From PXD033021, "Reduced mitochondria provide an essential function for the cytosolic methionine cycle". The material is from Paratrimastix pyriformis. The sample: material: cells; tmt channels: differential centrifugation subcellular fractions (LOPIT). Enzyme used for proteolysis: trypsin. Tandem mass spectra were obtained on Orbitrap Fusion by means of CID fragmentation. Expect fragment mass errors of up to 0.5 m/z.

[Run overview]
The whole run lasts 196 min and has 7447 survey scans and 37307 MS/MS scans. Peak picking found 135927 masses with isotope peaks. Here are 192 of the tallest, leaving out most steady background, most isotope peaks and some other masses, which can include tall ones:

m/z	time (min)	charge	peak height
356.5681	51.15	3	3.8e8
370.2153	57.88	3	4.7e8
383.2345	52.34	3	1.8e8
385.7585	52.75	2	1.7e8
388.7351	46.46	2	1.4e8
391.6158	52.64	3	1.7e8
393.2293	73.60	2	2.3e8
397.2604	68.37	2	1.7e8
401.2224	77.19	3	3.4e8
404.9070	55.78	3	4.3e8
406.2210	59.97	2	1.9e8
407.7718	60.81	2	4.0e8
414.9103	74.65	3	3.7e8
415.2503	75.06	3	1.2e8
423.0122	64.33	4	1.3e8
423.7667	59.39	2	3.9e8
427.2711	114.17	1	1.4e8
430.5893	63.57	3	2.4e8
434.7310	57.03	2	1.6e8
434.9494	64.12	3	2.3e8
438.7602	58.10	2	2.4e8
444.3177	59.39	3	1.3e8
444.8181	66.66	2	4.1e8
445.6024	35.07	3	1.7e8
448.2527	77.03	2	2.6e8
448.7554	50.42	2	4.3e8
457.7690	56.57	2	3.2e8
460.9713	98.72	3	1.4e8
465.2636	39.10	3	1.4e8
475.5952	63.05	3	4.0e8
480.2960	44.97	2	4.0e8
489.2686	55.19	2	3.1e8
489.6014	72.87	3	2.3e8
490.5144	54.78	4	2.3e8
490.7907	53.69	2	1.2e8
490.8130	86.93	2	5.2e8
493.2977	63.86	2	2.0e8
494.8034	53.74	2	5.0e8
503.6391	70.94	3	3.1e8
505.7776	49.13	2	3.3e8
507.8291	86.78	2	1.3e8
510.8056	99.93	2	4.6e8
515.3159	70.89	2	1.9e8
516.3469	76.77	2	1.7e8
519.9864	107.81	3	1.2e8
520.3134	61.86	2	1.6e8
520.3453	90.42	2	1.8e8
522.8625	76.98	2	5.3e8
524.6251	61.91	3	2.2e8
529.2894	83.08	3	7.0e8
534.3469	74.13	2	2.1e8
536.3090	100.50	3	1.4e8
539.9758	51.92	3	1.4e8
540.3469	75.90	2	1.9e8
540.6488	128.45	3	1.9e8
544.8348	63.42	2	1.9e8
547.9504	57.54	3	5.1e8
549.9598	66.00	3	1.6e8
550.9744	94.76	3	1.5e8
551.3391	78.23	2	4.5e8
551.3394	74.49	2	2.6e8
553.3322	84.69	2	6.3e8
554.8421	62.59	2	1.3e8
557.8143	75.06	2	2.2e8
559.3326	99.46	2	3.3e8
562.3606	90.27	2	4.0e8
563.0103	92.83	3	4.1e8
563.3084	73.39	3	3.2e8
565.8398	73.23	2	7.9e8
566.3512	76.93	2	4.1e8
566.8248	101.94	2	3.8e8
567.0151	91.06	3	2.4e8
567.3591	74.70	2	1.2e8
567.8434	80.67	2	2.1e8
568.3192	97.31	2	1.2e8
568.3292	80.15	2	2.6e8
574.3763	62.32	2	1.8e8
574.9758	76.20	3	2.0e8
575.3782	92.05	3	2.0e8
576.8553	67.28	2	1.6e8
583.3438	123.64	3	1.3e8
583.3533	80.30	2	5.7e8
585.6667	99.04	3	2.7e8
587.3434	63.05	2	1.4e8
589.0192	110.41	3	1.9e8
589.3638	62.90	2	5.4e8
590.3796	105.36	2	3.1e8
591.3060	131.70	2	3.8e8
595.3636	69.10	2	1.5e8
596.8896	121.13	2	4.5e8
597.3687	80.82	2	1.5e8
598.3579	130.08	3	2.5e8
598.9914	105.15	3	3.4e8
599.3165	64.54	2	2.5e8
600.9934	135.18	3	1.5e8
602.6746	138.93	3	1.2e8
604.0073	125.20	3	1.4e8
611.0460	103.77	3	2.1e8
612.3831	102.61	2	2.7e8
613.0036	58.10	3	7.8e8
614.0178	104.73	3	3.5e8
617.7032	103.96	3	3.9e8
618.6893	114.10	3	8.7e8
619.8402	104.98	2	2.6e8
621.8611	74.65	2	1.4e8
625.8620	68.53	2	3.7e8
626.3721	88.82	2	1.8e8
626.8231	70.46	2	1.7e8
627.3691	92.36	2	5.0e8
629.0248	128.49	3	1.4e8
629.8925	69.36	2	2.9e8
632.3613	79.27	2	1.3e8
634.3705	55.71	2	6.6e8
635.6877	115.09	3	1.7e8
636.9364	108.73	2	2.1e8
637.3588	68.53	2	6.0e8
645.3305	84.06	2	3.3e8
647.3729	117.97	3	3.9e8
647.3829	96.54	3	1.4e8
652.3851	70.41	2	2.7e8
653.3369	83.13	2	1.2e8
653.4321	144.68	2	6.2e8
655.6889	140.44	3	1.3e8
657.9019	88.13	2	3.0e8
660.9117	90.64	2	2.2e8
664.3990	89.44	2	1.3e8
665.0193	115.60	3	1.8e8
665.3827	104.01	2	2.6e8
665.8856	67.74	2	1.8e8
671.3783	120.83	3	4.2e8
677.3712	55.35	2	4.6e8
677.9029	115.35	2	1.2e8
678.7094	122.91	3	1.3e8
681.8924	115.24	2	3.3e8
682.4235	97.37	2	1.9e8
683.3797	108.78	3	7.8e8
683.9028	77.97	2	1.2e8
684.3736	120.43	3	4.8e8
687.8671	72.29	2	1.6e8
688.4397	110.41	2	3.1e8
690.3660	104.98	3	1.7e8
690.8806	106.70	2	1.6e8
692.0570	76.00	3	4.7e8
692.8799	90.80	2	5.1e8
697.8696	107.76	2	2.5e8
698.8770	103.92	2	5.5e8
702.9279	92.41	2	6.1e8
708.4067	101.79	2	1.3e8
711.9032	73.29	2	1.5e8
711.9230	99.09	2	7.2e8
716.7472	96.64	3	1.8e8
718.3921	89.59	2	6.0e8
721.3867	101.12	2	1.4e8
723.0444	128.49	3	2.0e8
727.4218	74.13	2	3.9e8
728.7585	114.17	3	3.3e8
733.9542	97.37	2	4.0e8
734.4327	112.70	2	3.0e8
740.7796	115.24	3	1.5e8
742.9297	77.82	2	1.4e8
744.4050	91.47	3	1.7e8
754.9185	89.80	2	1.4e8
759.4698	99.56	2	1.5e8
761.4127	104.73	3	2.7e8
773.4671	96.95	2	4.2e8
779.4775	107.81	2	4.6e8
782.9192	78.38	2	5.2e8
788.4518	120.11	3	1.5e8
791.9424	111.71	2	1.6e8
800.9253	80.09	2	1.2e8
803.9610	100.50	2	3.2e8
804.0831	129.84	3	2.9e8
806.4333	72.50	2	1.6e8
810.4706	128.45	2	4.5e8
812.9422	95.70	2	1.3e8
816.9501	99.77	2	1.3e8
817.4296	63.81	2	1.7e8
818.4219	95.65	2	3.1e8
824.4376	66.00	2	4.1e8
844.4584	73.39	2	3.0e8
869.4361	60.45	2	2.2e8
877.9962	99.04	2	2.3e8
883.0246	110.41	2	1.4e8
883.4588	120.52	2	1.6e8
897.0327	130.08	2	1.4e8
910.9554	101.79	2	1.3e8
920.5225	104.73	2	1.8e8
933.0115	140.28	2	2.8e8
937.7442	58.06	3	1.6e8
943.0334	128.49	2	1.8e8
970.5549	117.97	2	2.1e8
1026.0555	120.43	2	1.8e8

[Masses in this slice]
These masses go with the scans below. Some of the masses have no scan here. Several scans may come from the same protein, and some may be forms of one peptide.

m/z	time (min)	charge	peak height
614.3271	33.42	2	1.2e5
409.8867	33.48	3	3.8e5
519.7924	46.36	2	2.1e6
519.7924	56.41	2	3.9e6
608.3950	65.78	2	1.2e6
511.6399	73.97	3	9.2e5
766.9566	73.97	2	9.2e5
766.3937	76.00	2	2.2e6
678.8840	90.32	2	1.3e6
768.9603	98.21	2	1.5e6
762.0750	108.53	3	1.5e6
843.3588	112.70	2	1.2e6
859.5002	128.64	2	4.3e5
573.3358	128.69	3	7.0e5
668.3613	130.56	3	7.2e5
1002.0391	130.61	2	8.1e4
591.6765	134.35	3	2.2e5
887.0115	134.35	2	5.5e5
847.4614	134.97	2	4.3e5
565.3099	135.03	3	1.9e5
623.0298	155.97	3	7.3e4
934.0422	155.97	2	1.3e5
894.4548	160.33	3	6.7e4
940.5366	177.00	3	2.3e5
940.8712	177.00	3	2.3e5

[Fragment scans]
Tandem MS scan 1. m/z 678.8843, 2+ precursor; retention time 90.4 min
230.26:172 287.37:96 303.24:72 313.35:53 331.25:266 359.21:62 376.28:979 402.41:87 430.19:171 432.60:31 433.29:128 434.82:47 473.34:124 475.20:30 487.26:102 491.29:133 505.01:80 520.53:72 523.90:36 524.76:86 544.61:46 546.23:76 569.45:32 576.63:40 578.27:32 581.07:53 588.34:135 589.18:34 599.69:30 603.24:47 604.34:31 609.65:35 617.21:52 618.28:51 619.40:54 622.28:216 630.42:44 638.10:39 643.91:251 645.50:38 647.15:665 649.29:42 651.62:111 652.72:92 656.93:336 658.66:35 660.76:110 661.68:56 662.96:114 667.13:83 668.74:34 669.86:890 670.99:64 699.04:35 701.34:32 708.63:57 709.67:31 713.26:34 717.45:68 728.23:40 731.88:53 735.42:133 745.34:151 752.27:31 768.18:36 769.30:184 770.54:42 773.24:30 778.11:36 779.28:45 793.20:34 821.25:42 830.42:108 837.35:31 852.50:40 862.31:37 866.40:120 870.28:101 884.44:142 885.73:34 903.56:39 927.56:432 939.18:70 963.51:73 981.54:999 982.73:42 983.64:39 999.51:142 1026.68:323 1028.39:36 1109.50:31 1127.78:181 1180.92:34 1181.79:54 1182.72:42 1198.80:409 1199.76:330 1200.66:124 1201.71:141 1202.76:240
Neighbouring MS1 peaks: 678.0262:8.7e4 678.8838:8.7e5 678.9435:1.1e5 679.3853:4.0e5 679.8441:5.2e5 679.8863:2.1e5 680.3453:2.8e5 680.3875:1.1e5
Explained peaks:
| m/z | ion |
|---|---|
| 376.28 | y1 |
| 491.29 | y2 |
| 622.28 | y3 |
| 769.30 | y4 |
| 870.28 | y5 |
| 927.56 | y6 |
| 1026.68 | y7 |
| 331.25 | b1 |
| 430.19 | b2 |
| 487.26 | b3 |
| 588.34 | b4 |
| 735.42 | b5 |
| 866.40 | b6 |
| 981.54 | b7 |
| 359.21 | y1-NH3 |
| 473.34 | y2-H2O |
| 852.50 | y5-H2O |
| 717.45 | b5-H2O |
| 963.51 | b7-H2O |
| 303.24 | a1 |
| 402.41 | a2 |
| 669.86 | precursor-H2O²⁺ |
| 589.18 | b4+i |
| 982.73 | b7+i |
Ranked matches:
- [+229.1629]-TVGTFMDK[+229.1629] - firm, 99%

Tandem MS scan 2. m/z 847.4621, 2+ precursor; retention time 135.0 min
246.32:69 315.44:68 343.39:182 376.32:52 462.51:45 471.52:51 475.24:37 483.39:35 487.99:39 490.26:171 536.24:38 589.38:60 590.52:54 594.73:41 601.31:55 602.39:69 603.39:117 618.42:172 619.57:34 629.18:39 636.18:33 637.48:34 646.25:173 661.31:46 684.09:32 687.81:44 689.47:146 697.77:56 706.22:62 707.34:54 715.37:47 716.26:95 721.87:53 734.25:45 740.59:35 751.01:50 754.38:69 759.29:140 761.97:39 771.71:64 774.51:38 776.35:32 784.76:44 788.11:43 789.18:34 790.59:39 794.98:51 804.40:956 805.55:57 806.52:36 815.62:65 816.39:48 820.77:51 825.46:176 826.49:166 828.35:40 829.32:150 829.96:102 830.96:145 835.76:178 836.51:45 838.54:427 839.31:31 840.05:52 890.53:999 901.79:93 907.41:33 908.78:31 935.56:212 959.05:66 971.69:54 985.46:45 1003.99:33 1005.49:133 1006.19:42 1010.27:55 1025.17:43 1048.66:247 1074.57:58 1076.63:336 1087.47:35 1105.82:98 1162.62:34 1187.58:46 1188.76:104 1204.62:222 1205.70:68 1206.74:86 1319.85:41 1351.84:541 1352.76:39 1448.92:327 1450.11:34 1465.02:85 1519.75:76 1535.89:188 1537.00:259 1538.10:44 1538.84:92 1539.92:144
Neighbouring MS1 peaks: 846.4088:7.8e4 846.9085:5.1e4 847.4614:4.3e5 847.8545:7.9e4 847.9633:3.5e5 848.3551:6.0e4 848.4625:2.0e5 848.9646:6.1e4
Explained peaks:
| m/z | ion |
|---|---|
| 246.32 | y2 |
| 589.38 | y5 |
| 646.25 | y6 |
| 759.29 | y7 |
| 890.53 | y8 |
| 1005.49 | y9 |
| 1076.63 | y10 |
| 1204.62 | y11 |
| 1351.84 | y12 |
| 343.39 | b1 |
| 490.26 | b2 |
| 618.42 | b3 |
| 689.47 | b4 |
| 804.40 | b5 |
| 935.56 | b6 |
| 1048.66 | b7 |
| 1105.82 | b8 |
| 1206.74 | b9 |
| 1319.85 | b10 |
| 1448.92 | b11 |
| 1519.75 | b12 |
| 1187.58 | y11-NH3 |
| 601.31 | b3-NH3 |
| 1188.76 | b9-H2O |
| 462.51 | a2 |
| 838.54 | precursor-H2O²⁺ |
| 619.57 | b3+i |
| 805.55 | b5+i |
| 1205.70 | y11+i |
| 1352.76 | y12+i |
| 1450.11 | b11+i |
Ranked matches:
- [+229.1629]-LFQADMLGTLEAR - firm, 99%

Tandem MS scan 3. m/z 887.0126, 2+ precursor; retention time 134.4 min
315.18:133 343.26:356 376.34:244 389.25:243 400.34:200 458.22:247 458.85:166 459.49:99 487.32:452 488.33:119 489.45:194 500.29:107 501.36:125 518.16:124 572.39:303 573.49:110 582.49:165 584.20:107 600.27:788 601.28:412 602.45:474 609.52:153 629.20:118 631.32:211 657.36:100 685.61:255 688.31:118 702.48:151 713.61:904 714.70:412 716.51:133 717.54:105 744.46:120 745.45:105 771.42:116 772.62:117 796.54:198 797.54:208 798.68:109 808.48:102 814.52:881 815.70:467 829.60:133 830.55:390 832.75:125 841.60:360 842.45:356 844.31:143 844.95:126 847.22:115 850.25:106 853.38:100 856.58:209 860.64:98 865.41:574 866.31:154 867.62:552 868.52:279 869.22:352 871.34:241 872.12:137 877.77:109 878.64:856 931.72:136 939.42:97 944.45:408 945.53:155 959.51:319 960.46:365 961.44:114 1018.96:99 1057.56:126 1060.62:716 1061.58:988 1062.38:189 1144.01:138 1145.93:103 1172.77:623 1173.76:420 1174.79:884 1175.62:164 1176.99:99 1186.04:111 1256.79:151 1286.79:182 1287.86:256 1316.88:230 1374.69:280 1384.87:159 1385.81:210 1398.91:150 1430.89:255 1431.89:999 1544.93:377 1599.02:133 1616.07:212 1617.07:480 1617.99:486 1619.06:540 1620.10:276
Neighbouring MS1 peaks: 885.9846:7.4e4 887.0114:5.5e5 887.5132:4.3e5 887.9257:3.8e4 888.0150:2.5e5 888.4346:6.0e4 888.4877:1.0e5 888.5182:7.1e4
Explained peaks:
| m/z | ion |
|---|---|
| 389.25 | y3 |
| 518.16 | y4 |
| 631.32 | y5 |
| 959.51 | y8 |
| 1060.62 | y9 |
| 1286.79 | y11 |
| 1430.89 | y13 |
| 343.26 | b1 |
| 400.34 | b2 |
| 487.32 | b3 |
| 600.27 | b4 |
| 713.61 | b5 |
| 814.52 | b6 |
| 1384.87 | b11 |
| 1599.02 | b13 |
| 500.29 | y4-H2O |
| 501.36 | y4-NH3 |
| 582.49 | b4-H2O |
| 796.54 | b6-H2O |
| 867.62 | b7-H2O |
| 315.18 | a1 |
| 459.49 | a3 |
| 685.61 | a5 |
| 488.33 | b3+i |
| 601.28 | b4+i |
| 714.70 | b5+i |
| 815.70 | b6+i |
| 868.52 | b7-H2O+i |
Ranked matches:
- [+229.1629]-LGSLITAPC[+57.0215]LETLR - firm, 98%

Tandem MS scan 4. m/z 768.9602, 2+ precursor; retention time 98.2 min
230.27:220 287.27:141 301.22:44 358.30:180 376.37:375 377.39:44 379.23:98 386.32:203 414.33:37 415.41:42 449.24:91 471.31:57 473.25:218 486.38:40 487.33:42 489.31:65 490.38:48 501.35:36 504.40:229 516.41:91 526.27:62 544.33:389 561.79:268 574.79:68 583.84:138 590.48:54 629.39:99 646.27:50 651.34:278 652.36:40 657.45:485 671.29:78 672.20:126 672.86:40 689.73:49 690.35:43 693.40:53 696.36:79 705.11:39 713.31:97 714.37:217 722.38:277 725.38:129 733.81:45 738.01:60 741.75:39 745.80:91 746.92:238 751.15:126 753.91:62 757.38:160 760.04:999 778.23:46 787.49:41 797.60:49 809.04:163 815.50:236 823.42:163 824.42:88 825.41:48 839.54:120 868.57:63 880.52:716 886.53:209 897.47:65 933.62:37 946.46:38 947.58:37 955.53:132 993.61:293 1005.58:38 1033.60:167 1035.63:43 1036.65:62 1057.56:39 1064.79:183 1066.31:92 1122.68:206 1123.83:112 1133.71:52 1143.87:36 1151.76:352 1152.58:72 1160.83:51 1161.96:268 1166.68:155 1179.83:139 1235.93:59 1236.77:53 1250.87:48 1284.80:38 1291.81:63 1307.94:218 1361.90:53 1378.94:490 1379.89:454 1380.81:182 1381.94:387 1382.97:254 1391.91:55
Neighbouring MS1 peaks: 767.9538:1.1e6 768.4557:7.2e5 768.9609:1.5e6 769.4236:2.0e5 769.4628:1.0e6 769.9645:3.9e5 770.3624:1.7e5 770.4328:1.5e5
Explained peaks:
| m/z | ion |
|---|---|
| 376.37 | y1 |
| 504.40 | y2 |
| 651.34 | y3 |
| 722.38 | y4 |
| 823.42 | y5 |
| 880.52 | y6 |
| 993.61 | y7 |
| 1064.79 | y8 |
| 1151.76 | y9 |
| 1250.87 | y10 |
| 287.27 | b1 |
| 386.32 | b2 |
| 473.25 | b3 |
| 544.33 | b4 |
| 657.45 | b5 |
| 714.37 | b6 |
| 815.50 | b7 |
| 886.53 | b8 |
| 1033.60 | b9 |
| 486.38 | y2-H2O |
| 487.33 | y2-NH3 |
| 526.27 | b4-H2O |
| 696.36 | b6-H2O |
| 797.60 | b7-H2O |
| 868.57 | b8-H2O |
| 516.41 | a4 |
| 629.39 | a5 |
| 787.49 | a7 |
| 1005.58 | a9 |
| 358.30 | a2 or y1-H2O |
| 760.04 | precursor-H2O²⁺ |
| 377.39 | y1+i |
| 652.36 | y3+i |
| 824.42 | y5+i |
| 1152.58 | y9+i |
Ranked matches:
- [+229.1629]-GVSALGTAFQK[+229.1629] - firm, 99%

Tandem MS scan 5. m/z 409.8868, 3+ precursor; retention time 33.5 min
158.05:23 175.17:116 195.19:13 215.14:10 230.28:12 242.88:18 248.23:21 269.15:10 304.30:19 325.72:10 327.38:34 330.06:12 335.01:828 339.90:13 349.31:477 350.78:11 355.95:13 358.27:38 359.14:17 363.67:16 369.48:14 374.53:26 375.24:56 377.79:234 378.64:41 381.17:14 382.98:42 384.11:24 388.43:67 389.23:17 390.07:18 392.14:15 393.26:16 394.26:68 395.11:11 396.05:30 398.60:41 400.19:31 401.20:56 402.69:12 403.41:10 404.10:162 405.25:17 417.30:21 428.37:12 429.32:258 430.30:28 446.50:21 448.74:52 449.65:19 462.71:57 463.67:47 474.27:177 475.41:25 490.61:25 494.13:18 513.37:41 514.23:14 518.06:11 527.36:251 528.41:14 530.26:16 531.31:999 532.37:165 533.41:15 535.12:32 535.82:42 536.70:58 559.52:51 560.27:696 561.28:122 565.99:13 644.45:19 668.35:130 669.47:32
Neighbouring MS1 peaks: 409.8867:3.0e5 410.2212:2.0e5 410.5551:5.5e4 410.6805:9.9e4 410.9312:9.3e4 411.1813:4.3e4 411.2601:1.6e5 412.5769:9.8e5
Explained peaks:
| m/z | ion |
|---|---|
| 175.17 | y1 |
| 417.30 | y3 |
| 474.27 | y4 |
| 531.31 | y5 |
| 668.35 | y6 |
| 335.01 | y6²⁺ |
| 358.27 | b1 |
| 429.32 | b2 |
| 560.27 | b3 |
| 349.31 | b4²⁺ |
| 377.79 | b5²⁺ |
| 527.36 | b8²⁺ |
| 404.10 | precursor-H2O³⁺ |
| 430.30 | b2+i |
| 475.41 | y4+i |
| 561.28 | b3+i |
| 669.47 | y6+i |
Ranked matches:
- [+229.1629]-QAMHGGIER - firm, 99%

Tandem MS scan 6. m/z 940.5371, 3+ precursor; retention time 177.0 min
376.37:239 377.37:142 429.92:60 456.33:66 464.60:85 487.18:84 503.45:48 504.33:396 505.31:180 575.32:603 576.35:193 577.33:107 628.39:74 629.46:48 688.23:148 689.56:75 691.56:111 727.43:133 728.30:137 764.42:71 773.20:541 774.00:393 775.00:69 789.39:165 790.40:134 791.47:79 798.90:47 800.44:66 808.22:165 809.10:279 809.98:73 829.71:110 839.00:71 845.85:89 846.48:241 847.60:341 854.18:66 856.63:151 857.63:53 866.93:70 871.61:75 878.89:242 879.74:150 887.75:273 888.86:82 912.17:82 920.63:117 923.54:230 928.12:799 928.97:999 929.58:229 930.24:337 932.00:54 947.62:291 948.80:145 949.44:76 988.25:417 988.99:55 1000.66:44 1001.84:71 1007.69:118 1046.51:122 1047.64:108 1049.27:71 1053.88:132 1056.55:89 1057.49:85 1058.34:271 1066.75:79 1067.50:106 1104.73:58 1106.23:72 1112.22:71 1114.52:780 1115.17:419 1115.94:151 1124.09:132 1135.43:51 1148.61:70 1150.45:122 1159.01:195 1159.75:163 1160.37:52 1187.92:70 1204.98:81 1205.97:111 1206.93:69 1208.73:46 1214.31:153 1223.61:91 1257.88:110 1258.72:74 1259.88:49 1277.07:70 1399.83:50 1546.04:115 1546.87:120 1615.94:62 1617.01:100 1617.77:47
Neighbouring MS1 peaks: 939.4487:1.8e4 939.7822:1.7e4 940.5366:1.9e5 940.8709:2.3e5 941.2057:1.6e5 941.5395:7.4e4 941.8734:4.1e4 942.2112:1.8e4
Explained peaks:
| m/z | ion |
|---|---|
| 376.37 | y1 |
| 504.33 | y2 |
| 575.32 | y3 |
| 789.39 | y5 |
| 846.48 | y6 |
| 947.62 | y7 |
| 1046.51 | y8 |
| 628.39 | b4 |
| 727.43 | b5 |
| 856.63 | b6 |
| 773.20 | b12²⁺ |
| 1615.94 | b13 |
| 887.75 | b15²⁺ |
| 1066.75 | b19²⁺ |
| 1159.01 | b21²⁺ |
| 929.58 | y7-H2O |
| 928.12 | b16-H2O²⁺ |
| 487.18 | a3 or y2-NH3 |
| 688.23 | y12²⁺ or y4 |
| 505.31 | y2+i |
| 576.35 | y3+i |
| 857.63 | b6+i |
| 948.80 | y7+i |
Ranked matches:
- [+229.1629]-LTALVEAQFDQVAGTVTGTLAQK[+229.1629] - firm, 99%

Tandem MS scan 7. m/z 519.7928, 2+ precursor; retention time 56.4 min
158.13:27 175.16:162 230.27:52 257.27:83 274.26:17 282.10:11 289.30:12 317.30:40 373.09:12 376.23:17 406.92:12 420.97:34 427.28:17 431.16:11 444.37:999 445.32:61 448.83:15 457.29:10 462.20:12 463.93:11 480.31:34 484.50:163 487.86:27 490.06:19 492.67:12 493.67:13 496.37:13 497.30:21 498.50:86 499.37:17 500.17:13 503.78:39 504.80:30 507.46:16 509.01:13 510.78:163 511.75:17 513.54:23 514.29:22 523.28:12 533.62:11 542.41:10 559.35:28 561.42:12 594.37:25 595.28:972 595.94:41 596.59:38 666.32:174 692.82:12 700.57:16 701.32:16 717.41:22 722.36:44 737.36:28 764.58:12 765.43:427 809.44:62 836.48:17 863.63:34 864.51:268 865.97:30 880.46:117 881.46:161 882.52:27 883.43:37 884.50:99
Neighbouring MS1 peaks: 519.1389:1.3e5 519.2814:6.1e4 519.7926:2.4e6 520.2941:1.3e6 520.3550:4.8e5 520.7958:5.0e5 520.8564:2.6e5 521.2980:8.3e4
Explained peaks:
| m/z | ion |
|---|---|
| 175.16 | y1 |
| 722.36 | y6 |
| 317.30 | b1 |
| 666.32 | b4 |
| 765.43 | b5 |
| 864.51 | b6 |
| 158.13 | y1-NH3 |
| 257.27 | y2-NH3 |
| 510.78 | precursor-H2O²⁺ |
Ranked matches:
- [+229.1629]-SFSDVVR - fair, 80%
- something else - speculative, 20%

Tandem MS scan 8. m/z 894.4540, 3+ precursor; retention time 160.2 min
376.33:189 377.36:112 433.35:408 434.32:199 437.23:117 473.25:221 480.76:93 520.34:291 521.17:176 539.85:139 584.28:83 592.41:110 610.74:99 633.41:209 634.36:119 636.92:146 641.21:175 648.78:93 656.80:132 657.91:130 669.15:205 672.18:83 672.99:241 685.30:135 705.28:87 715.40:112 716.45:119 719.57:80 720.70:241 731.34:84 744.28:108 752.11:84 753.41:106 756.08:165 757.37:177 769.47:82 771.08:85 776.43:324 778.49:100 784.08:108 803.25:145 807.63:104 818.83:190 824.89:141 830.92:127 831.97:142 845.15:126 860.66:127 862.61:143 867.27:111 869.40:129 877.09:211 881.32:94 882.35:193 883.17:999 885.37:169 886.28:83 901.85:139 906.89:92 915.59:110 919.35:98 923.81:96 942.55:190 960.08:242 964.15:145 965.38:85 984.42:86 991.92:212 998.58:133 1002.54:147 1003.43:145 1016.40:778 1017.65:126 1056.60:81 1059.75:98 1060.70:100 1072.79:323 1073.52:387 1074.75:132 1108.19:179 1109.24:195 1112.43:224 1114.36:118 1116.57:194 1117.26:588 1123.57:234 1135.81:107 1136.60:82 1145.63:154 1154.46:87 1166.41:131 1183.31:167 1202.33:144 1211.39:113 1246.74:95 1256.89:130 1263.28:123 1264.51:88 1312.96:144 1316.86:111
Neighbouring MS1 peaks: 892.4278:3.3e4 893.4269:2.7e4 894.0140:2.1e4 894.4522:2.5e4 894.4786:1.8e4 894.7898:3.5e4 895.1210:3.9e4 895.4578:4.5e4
Explained peaks:
| m/z | ion |
|---|---|
| 437.23 | y3 |
| 584.28 | y4 |
| 641.21 | y5 |
| 869.40 | y7 |
| 984.42 | y8 |
| 1112.43 | y9 |
| 885.37 | b7 |
| 998.58 | b8 |
| 656.80 | b12²⁺ or y11²⁺ |
| 685.30 | y12²⁺ or b13²⁺ |
| 776.43 | b15-H2O²⁺ or y14-H2O²⁺ |
| 886.28 | b7+i |
Ranked matches:
- [+229.1629]-VGPVM[+15.9949]GVLGGAEGSIQDLDGFFDR - good, 90%

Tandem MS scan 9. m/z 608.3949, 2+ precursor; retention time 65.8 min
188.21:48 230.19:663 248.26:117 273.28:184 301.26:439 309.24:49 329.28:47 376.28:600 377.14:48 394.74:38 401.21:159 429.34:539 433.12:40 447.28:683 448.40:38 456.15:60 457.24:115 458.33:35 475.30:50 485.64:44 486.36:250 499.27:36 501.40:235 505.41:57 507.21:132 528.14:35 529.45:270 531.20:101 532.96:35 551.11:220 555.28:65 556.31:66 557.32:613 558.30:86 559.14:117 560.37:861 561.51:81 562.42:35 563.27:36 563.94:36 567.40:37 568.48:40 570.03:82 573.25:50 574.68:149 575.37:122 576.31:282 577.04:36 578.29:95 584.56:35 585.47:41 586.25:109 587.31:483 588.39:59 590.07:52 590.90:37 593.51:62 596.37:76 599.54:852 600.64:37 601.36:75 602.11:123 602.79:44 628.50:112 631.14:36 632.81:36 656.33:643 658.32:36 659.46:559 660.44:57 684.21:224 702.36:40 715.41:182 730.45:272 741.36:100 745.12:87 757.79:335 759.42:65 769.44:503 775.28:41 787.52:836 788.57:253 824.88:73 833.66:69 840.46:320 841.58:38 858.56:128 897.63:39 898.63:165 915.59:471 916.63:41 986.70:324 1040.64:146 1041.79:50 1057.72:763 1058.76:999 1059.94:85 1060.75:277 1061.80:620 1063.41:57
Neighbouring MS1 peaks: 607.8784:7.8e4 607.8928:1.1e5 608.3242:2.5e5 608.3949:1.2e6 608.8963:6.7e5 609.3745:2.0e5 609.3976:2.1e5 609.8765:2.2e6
Explained peaks:
| m/z | ion |
|---|---|
| 376.28 | y1 |
| 447.28 | y2 |
| 560.37 | y3 |
| 659.46 | y4 |
| 730.45 | y5 |
| 787.52 | y6 |
| 915.59 | y7 |
| 301.26 | b1 |
| 486.36 | b3 |
| 557.32 | b4 |
| 656.33 | b5 |
| 769.44 | b6 |
| 840.46 | b7 |
| 273.28 | a1 |
| 401.21 | a2 |
| 429.34 | b2 or y2-H2O |
| 599.54 | precursor-H2O²⁺ |
| 377.14 | y1+i |
| 448.40 | y2+i |
| 558.30 | b4+i |
| 561.51 | y3+i |
| 660.44 | y4+i |
| 788.57 | y6+i |
| 841.58 | b7+i |
| 916.63 | y7+i |
Ranked matches:
- [+229.1629]-AQGAVLAK[+229.1629] - firm, 99%

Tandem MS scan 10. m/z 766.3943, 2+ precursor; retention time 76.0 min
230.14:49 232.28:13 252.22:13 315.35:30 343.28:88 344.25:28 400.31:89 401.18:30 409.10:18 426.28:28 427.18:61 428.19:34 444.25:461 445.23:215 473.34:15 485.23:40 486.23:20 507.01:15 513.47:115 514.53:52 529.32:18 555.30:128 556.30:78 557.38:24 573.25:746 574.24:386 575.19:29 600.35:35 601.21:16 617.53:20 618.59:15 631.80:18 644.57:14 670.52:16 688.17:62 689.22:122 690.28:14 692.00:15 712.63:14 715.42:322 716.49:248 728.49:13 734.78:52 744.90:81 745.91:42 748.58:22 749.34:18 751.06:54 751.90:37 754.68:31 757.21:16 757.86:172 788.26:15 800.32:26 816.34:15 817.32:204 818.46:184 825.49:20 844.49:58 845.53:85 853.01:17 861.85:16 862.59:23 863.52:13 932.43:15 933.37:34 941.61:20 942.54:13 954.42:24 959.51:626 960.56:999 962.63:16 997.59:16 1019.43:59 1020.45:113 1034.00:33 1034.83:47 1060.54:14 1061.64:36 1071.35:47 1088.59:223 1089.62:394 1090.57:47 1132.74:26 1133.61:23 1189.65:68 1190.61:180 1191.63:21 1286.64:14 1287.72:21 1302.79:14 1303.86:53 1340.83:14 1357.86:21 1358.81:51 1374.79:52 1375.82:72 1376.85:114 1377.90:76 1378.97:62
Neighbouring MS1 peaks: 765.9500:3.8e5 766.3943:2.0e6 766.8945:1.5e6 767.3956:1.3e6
Explained peaks:
| m/z | ion |
|---|---|
| 444.25 | y4 |
| 573.25 | y5 |
| 817.32 | y7 |
| 1019.43 | y9 |
| 1189.65 | y11 |
| 343.28 | b1 |
| 400.31 | b2 |
| 513.47 | b3 |
| 600.35 | b4 |
| 715.42 | b5 |
| 844.49 | b6 |
| 959.51 | b7 |
| 1088.59 | b8 |
| 1286.64 | b10 |
| 426.28 | y4-H2O |
| 427.18 | y4-NH3 |
| 555.30 | y5-H2O |
| 800.32 | y7-NH3 |
| 315.35 | a1 |
| 401.18 | b2+i |
| 514.53 | b3+i |
| 601.21 | b4+i |
Ranked matches:
- [+229.1629]-LGISDEDEPTAR - firm, 99%

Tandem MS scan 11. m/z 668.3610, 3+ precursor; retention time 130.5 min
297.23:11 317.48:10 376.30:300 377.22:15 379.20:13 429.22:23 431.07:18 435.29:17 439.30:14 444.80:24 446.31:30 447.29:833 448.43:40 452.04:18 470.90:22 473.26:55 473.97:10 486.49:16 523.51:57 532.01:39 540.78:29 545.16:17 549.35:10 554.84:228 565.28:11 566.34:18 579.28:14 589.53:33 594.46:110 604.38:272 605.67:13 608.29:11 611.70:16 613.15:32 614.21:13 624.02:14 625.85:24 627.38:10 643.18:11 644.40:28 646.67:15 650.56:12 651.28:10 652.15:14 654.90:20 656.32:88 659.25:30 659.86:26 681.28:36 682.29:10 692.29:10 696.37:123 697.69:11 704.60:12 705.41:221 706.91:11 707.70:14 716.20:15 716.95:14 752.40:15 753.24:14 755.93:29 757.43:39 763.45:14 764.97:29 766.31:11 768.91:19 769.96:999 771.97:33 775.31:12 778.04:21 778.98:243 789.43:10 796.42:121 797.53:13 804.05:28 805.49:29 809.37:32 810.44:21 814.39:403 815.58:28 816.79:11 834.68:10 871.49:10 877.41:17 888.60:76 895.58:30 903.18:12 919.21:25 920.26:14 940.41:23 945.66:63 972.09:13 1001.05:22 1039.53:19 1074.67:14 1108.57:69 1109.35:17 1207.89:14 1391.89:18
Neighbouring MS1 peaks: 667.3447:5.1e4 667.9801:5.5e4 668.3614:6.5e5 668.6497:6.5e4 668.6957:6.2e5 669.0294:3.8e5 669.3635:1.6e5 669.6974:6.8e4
Explained peaks:
| m/z | ion |
|---|---|
| 376.30 | y1 |
| 447.29 | y2 |
| 594.46 | y3 |
| 681.28 | y4 |
| 796.42 | y5 |
| 895.58 | y6 |
| 644.40 | b4 |
| 757.43 | b5 |
| 888.60 | b6 |
| 473.26 | b7²⁺ |
| 1108.57 | b8 |
| 554.84 | b8²⁺ |
| 604.38 | b9²⁺ |
| 705.41 | b11²⁺ |
| 778.98 | b12²⁺ |
| 814.39 | b13²⁺ |
| 429.22 | y2-H2O |
| 696.37 | b11-H2O²⁺ |
| 769.96 | b12-H2O²⁺ |
| 805.49 | b13-H2O²⁺ |
| 377.22 | y1+i |
| 682.29 | y4+i |
| 797.53 | y5+i |
Ranked matches:
- [+229.1629]-ATNQLMGYVDSFAK[+229.1629] - firm, 99%

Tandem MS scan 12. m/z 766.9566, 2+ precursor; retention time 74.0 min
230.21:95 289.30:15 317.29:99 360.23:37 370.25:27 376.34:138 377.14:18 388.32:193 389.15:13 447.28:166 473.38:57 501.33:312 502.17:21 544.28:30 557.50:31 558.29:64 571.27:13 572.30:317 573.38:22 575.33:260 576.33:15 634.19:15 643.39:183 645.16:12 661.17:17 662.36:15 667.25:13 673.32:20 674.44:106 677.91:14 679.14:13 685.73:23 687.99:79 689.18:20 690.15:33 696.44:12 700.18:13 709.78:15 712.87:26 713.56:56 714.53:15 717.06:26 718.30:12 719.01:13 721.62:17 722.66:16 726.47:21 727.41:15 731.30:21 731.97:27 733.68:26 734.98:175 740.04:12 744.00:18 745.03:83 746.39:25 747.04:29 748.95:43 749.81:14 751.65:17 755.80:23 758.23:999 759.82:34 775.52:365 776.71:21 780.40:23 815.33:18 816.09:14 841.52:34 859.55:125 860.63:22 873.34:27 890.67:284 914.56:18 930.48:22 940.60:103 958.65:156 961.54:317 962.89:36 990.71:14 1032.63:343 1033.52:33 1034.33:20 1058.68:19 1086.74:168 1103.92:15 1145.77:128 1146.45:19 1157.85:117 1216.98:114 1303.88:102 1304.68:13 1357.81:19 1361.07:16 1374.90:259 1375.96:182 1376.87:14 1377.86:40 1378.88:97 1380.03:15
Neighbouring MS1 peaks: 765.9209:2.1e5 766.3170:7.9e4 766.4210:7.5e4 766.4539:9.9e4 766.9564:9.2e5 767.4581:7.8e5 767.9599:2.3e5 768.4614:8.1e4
Explained peaks:
| m/z | ion |
|---|---|
| 376.34 | y1 |
| 447.28 | y2 |
| 575.33 | y3 |
| 674.44 | y4 |
| 775.52 | y5 |
| 890.67 | y6 |
| 961.54 | y7 |
| 1032.63 | y8 |
| 1145.77 | y9 |
| 1216.98 | y10 |
| 317.29 | b1 |
| 388.32 | b2 |
| 501.33 | b3 |
| 572.30 | b4 |
| 643.39 | b5 |
| 859.55 | b7 |
| 958.65 | b8 |
| 1086.74 | b9 |
| 1157.85 | b10 |
| 557.50 | y3-H2O |
| 558.29 | y3-NH3 |
| 370.25 | b2-H2O |
| 841.52 | b7-H2O |
| 940.60 | b8-H2O |
| 360.23 | a2 |
| 473.38 | a3 |
| 544.28 | a4 |
| 758.23 | precursor-H2O²⁺ |
| 377.14 | y1+i |
| 389.15 | b2+i |
| 502.17 | b3+i |
| 576.33 | y3+i |
| 776.71 | y5+i |
| 860.63 | b7+i |
| 1033.52 | y8+i |
Ranked matches:
- [+229.1629]-SALAADTVQAK[+229.1629] - firm, 99%

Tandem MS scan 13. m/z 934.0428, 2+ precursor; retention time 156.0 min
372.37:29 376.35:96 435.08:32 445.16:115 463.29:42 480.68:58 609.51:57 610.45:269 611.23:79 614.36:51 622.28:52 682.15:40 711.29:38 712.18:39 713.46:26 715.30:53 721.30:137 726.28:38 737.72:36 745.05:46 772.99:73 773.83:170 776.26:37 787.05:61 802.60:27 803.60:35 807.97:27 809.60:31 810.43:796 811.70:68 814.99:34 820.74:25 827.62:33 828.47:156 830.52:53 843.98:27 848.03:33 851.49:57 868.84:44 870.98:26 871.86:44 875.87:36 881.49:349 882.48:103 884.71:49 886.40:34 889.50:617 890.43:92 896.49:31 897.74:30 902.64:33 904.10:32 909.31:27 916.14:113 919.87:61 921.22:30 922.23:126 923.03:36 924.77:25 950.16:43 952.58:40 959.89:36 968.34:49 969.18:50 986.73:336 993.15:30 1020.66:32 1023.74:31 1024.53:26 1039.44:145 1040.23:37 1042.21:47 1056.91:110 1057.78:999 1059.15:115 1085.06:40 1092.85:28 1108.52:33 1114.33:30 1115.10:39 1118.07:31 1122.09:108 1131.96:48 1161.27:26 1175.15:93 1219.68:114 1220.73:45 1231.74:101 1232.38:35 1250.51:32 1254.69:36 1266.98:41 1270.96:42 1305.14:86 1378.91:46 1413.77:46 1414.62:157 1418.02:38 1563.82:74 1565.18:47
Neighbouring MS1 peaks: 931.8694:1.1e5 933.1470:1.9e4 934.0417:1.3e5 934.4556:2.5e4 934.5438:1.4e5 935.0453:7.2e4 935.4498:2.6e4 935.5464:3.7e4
Explained peaks:
| m/z | ion |
|---|---|
| 713.46 | y7 |
| 810.43 | y8 |
| 881.49 | y9 |
| 952.58 | y10 |
| 1039.44 | y11 |
| 614.36 | b4 |
| 828.47 | b6 |
| 986.73 | b8 |
| 1057.78 | b9 |
| 372.37 | a2 |
| 882.48 | y9+i |
Ranked matches:
- [+229.1629]-GLTLTLSAAPGPLEQVA - good, 90%

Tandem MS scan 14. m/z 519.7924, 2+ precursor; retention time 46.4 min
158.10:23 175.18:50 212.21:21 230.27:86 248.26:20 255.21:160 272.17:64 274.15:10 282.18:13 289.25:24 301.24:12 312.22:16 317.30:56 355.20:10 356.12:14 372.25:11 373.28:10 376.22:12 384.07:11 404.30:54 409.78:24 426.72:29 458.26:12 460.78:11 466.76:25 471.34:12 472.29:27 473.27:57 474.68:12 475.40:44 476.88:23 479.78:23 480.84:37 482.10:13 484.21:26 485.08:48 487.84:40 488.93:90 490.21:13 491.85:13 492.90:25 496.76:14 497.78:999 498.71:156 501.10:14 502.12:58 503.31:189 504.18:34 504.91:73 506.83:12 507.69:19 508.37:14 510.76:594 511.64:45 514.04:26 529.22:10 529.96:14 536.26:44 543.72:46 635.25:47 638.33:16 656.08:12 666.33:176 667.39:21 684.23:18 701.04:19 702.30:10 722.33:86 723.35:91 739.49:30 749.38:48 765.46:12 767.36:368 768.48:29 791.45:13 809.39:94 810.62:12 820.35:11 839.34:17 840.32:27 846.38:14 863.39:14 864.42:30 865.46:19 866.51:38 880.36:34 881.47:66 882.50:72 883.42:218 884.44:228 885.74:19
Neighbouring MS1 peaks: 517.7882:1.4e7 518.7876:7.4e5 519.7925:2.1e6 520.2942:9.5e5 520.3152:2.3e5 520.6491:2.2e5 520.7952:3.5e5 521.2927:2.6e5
Explained peaks:
| m/z | ion |
|---|---|
| 175.18 | y1 |
| 722.33 | y6 |
| 317.30 | b1 |
| 666.33 | b4 |
| 864.42 | b6 |
| 158.10 | y1-NH3 |
| 289.25 | a1 |
| 510.76 | precursor-H2O²⁺ |
| 667.39 | b4+i |
| 865.46 | b6+i |
Ranked matches:
- [+229.1629]-SFSDVVR - tentative, 55%
- something else - tentative, 45%

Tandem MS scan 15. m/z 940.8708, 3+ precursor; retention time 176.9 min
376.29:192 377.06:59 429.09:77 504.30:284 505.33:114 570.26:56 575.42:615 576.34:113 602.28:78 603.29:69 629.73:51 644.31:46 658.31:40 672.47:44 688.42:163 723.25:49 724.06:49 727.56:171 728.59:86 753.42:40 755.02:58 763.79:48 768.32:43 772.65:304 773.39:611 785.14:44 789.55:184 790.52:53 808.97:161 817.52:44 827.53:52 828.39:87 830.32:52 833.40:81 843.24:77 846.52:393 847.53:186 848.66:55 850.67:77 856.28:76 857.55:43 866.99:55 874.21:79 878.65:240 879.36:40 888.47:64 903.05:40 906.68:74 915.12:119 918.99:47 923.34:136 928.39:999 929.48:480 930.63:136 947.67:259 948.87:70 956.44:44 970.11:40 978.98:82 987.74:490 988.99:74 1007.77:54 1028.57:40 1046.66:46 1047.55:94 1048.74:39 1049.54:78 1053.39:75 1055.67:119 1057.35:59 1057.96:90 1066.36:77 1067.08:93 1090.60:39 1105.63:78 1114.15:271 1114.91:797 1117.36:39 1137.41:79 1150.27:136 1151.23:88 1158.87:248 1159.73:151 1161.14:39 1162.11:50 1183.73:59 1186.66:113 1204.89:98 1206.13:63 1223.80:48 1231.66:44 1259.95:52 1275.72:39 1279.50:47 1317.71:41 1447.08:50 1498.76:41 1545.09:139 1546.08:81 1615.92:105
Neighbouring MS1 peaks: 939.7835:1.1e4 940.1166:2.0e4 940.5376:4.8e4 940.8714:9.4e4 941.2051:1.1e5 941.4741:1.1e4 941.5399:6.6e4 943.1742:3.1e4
Explained peaks:
| m/z | ion |
|---|---|
| 376.29 | y1 |
| 504.30 | y2 |
| 575.42 | y3 |
| 789.55 | y5 |
| 846.52 | y6 |
| 947.67 | y7 |
| 1046.66 | y8 |
| 1204.89 | y10 |
| 1275.72 | y11 |
| 1047.55 | y18²⁺ |
| 727.56 | b5 |
| 1055.67 | b8 |
| 1317.71 | b10 |
| 773.39 | b12²⁺ |
| 1615.92 | b13 |
| 987.74 | b17²⁺ |
| 1158.87 | b21²⁺ |
| 1186.66 | y10-H2O |
| 878.65 | b15-H2O²⁺ |
| 928.39 | b16-H2O²⁺ |
| 1114.15 | b20-H2O²⁺ |
| 505.33 | y2+i |
| 576.34 | y3+i |
| 728.59 | b5+i |
| 790.52 | y5+i |
| 847.53 | y6+i |
Ranked matches:
- [+229.1629]-LTALVEAQFDQVAGTVTGTLAQK[+229.1629] selected as M+1 - good, 95%

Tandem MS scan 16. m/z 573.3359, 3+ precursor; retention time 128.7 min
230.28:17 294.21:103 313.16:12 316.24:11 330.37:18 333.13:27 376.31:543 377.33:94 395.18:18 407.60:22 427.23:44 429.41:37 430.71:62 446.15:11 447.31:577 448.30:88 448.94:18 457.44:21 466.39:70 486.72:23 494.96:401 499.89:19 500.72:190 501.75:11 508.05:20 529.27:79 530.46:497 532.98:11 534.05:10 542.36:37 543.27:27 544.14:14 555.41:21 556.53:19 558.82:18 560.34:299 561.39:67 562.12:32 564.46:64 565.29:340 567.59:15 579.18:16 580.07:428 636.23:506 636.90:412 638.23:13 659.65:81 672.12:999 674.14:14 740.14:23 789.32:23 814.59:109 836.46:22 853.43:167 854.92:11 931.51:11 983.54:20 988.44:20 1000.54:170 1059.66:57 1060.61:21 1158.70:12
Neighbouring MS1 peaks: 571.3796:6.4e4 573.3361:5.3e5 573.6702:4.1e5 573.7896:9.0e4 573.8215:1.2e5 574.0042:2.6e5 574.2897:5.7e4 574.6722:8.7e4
Explained peaks:
| m/z | ion |
|---|---|
| 376.31 | y1 |
| 447.31 | y2 |
| 560.34 | y3 |
| 659.65 | y4 |
| 789.32 | b5 |
| 430.71 | b6²⁺ |
| 466.39 | b7²⁺ |
| 494.96 | b8²⁺ |
| 1059.66 | b9 |
| 530.46 | b9²⁺ |
| 580.07 | b10²⁺ |
| 672.12 | b12²⁺ |
| 429.41 | y2-H2O |
| 636.23 | b11²⁺ or y11-H2O²⁺ |
| 377.33 | y1+i |
| 448.30 | y2+i |
| 561.39 | y3+i |
| 1060.61 | b9+i |
Ranked matches:
- [+229.1629]-EALMDAAGAVLAK[+229.1629] - firm, 99%

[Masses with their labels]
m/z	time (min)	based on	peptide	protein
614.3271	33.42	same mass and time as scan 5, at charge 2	[+229.1629]-QAMHGGIER	Uncharacterized protein (A0ABQ8US66)
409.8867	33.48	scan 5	[+229.1629]-QAMHGGIER	Uncharacterized protein (A0ABQ8US66)
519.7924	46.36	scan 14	[+229.1629]-SFSDVVR (uncertain)	Uncharacterized protein (A0ABQ8US66), if the peptide is right
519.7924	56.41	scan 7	[+229.1629]-SFSDVVR (uncertain)	Uncharacterized protein (A0ABQ8US66), if the peptide is right
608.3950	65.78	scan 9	[+229.1629]-AQGAVLAK[+229.1629]	Uncharacterized protein (A0ABQ8US66)
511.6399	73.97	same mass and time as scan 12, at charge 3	[+229.1629]-SALAADTVQAK[+229.1629]	Uncharacterized protein (A0ABQ8US66)
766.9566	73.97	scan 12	[+229.1629]-SALAADTVQAK[+229.1629]	Uncharacterized protein (A0ABQ8US66)
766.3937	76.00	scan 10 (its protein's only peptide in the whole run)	[+229.1629]-LGISDEDEPTAR	Thiol-disulfide oxidoreductase ResA (A0ABQ8UI44) (rests on one peptide)
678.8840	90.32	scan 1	[+229.1629]-TVGTFMDK[+229.1629]	Uncharacterized protein (A0ABQ8US66)
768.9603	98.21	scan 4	[+229.1629]-GVSALGTAFQK[+229.1629]	Uncharacterized protein (A0ABQ8US66)
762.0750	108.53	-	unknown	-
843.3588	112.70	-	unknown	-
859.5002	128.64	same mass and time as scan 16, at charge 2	[+229.1629]-EALMDAAGAVLAK[+229.1629]	Uncharacterized protein (A0ABQ8US66)
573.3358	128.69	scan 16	[+229.1629]-EALMDAAGAVLAK[+229.1629]	Uncharacterized protein (A0ABQ8US66)
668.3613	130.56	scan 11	[+229.1629]-ATNQLMGYVDSFAK[+229.1629]	Uncharacterized protein (A0ABQ8US66)
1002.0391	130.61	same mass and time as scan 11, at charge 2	[+229.1629]-ATNQLMGYVDSFAK[+229.1629]	Uncharacterized protein (A0ABQ8US66)
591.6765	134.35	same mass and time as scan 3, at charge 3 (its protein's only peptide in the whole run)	[+229.1629]-LGSLITAPC[+57.0215]LETLR	F-box domain-containing protein (A0ABQ8UQM2) (rests on one peptide)
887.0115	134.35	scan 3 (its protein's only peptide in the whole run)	[+229.1629]-LGSLITAPC[+57.0215]LETLR	F-box domain-containing protein (A0ABQ8UQM2) (rests on one peptide)
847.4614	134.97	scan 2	[+229.1629]-LFQADMLGTLEAR	Uncharacterized protein (A0ABQ8US66)
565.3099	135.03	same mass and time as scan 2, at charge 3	[+229.1629]-LFQADMLGTLEAR	Uncharacterized protein (A0ABQ8US66)
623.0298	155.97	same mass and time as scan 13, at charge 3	[+229.1629]-GLTLTLSAAPGPLEQVA	Uncharacterized protein (A0ABQ8US66)
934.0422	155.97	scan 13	[+229.1629]-GLTLTLSAAPGPLEQVA	Uncharacterized protein (A0ABQ8US66)
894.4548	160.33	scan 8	[+229.1629]-VGPVM[+15.9949]GVLGGAEGSIQDLDGFFDR	Uncharacterized protein (A0ABQ8US66)
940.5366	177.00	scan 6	[+229.1629]-LTALVEAQFDQVAGTVTGTLAQK[+229.1629]	Uncharacterized protein (A0ABQ8US66)
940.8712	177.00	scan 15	[+229.1629]-LTALVEAQFDQVAGTVTGTLAQK[+229.1629] selected as M+1	Uncharacterized protein (A0ABQ8US66)

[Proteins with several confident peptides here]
- Scans 1, 2, 4, 5, 6, 8, 9, 11, 12, 13, 15 and 16: 11 peptides of Uncharacterized protein (PAPYR_1802, A0ABQ8US66). These scans cover residues 1229-1236, 1274-1284, 1518-1541, 1797-1809, 2116-2124, 2841-2874, 3005-3017, 5073-5080, 5278-5291 and 8723-8739 of its 9875 residues. Scans 7 and 14 may belong here too.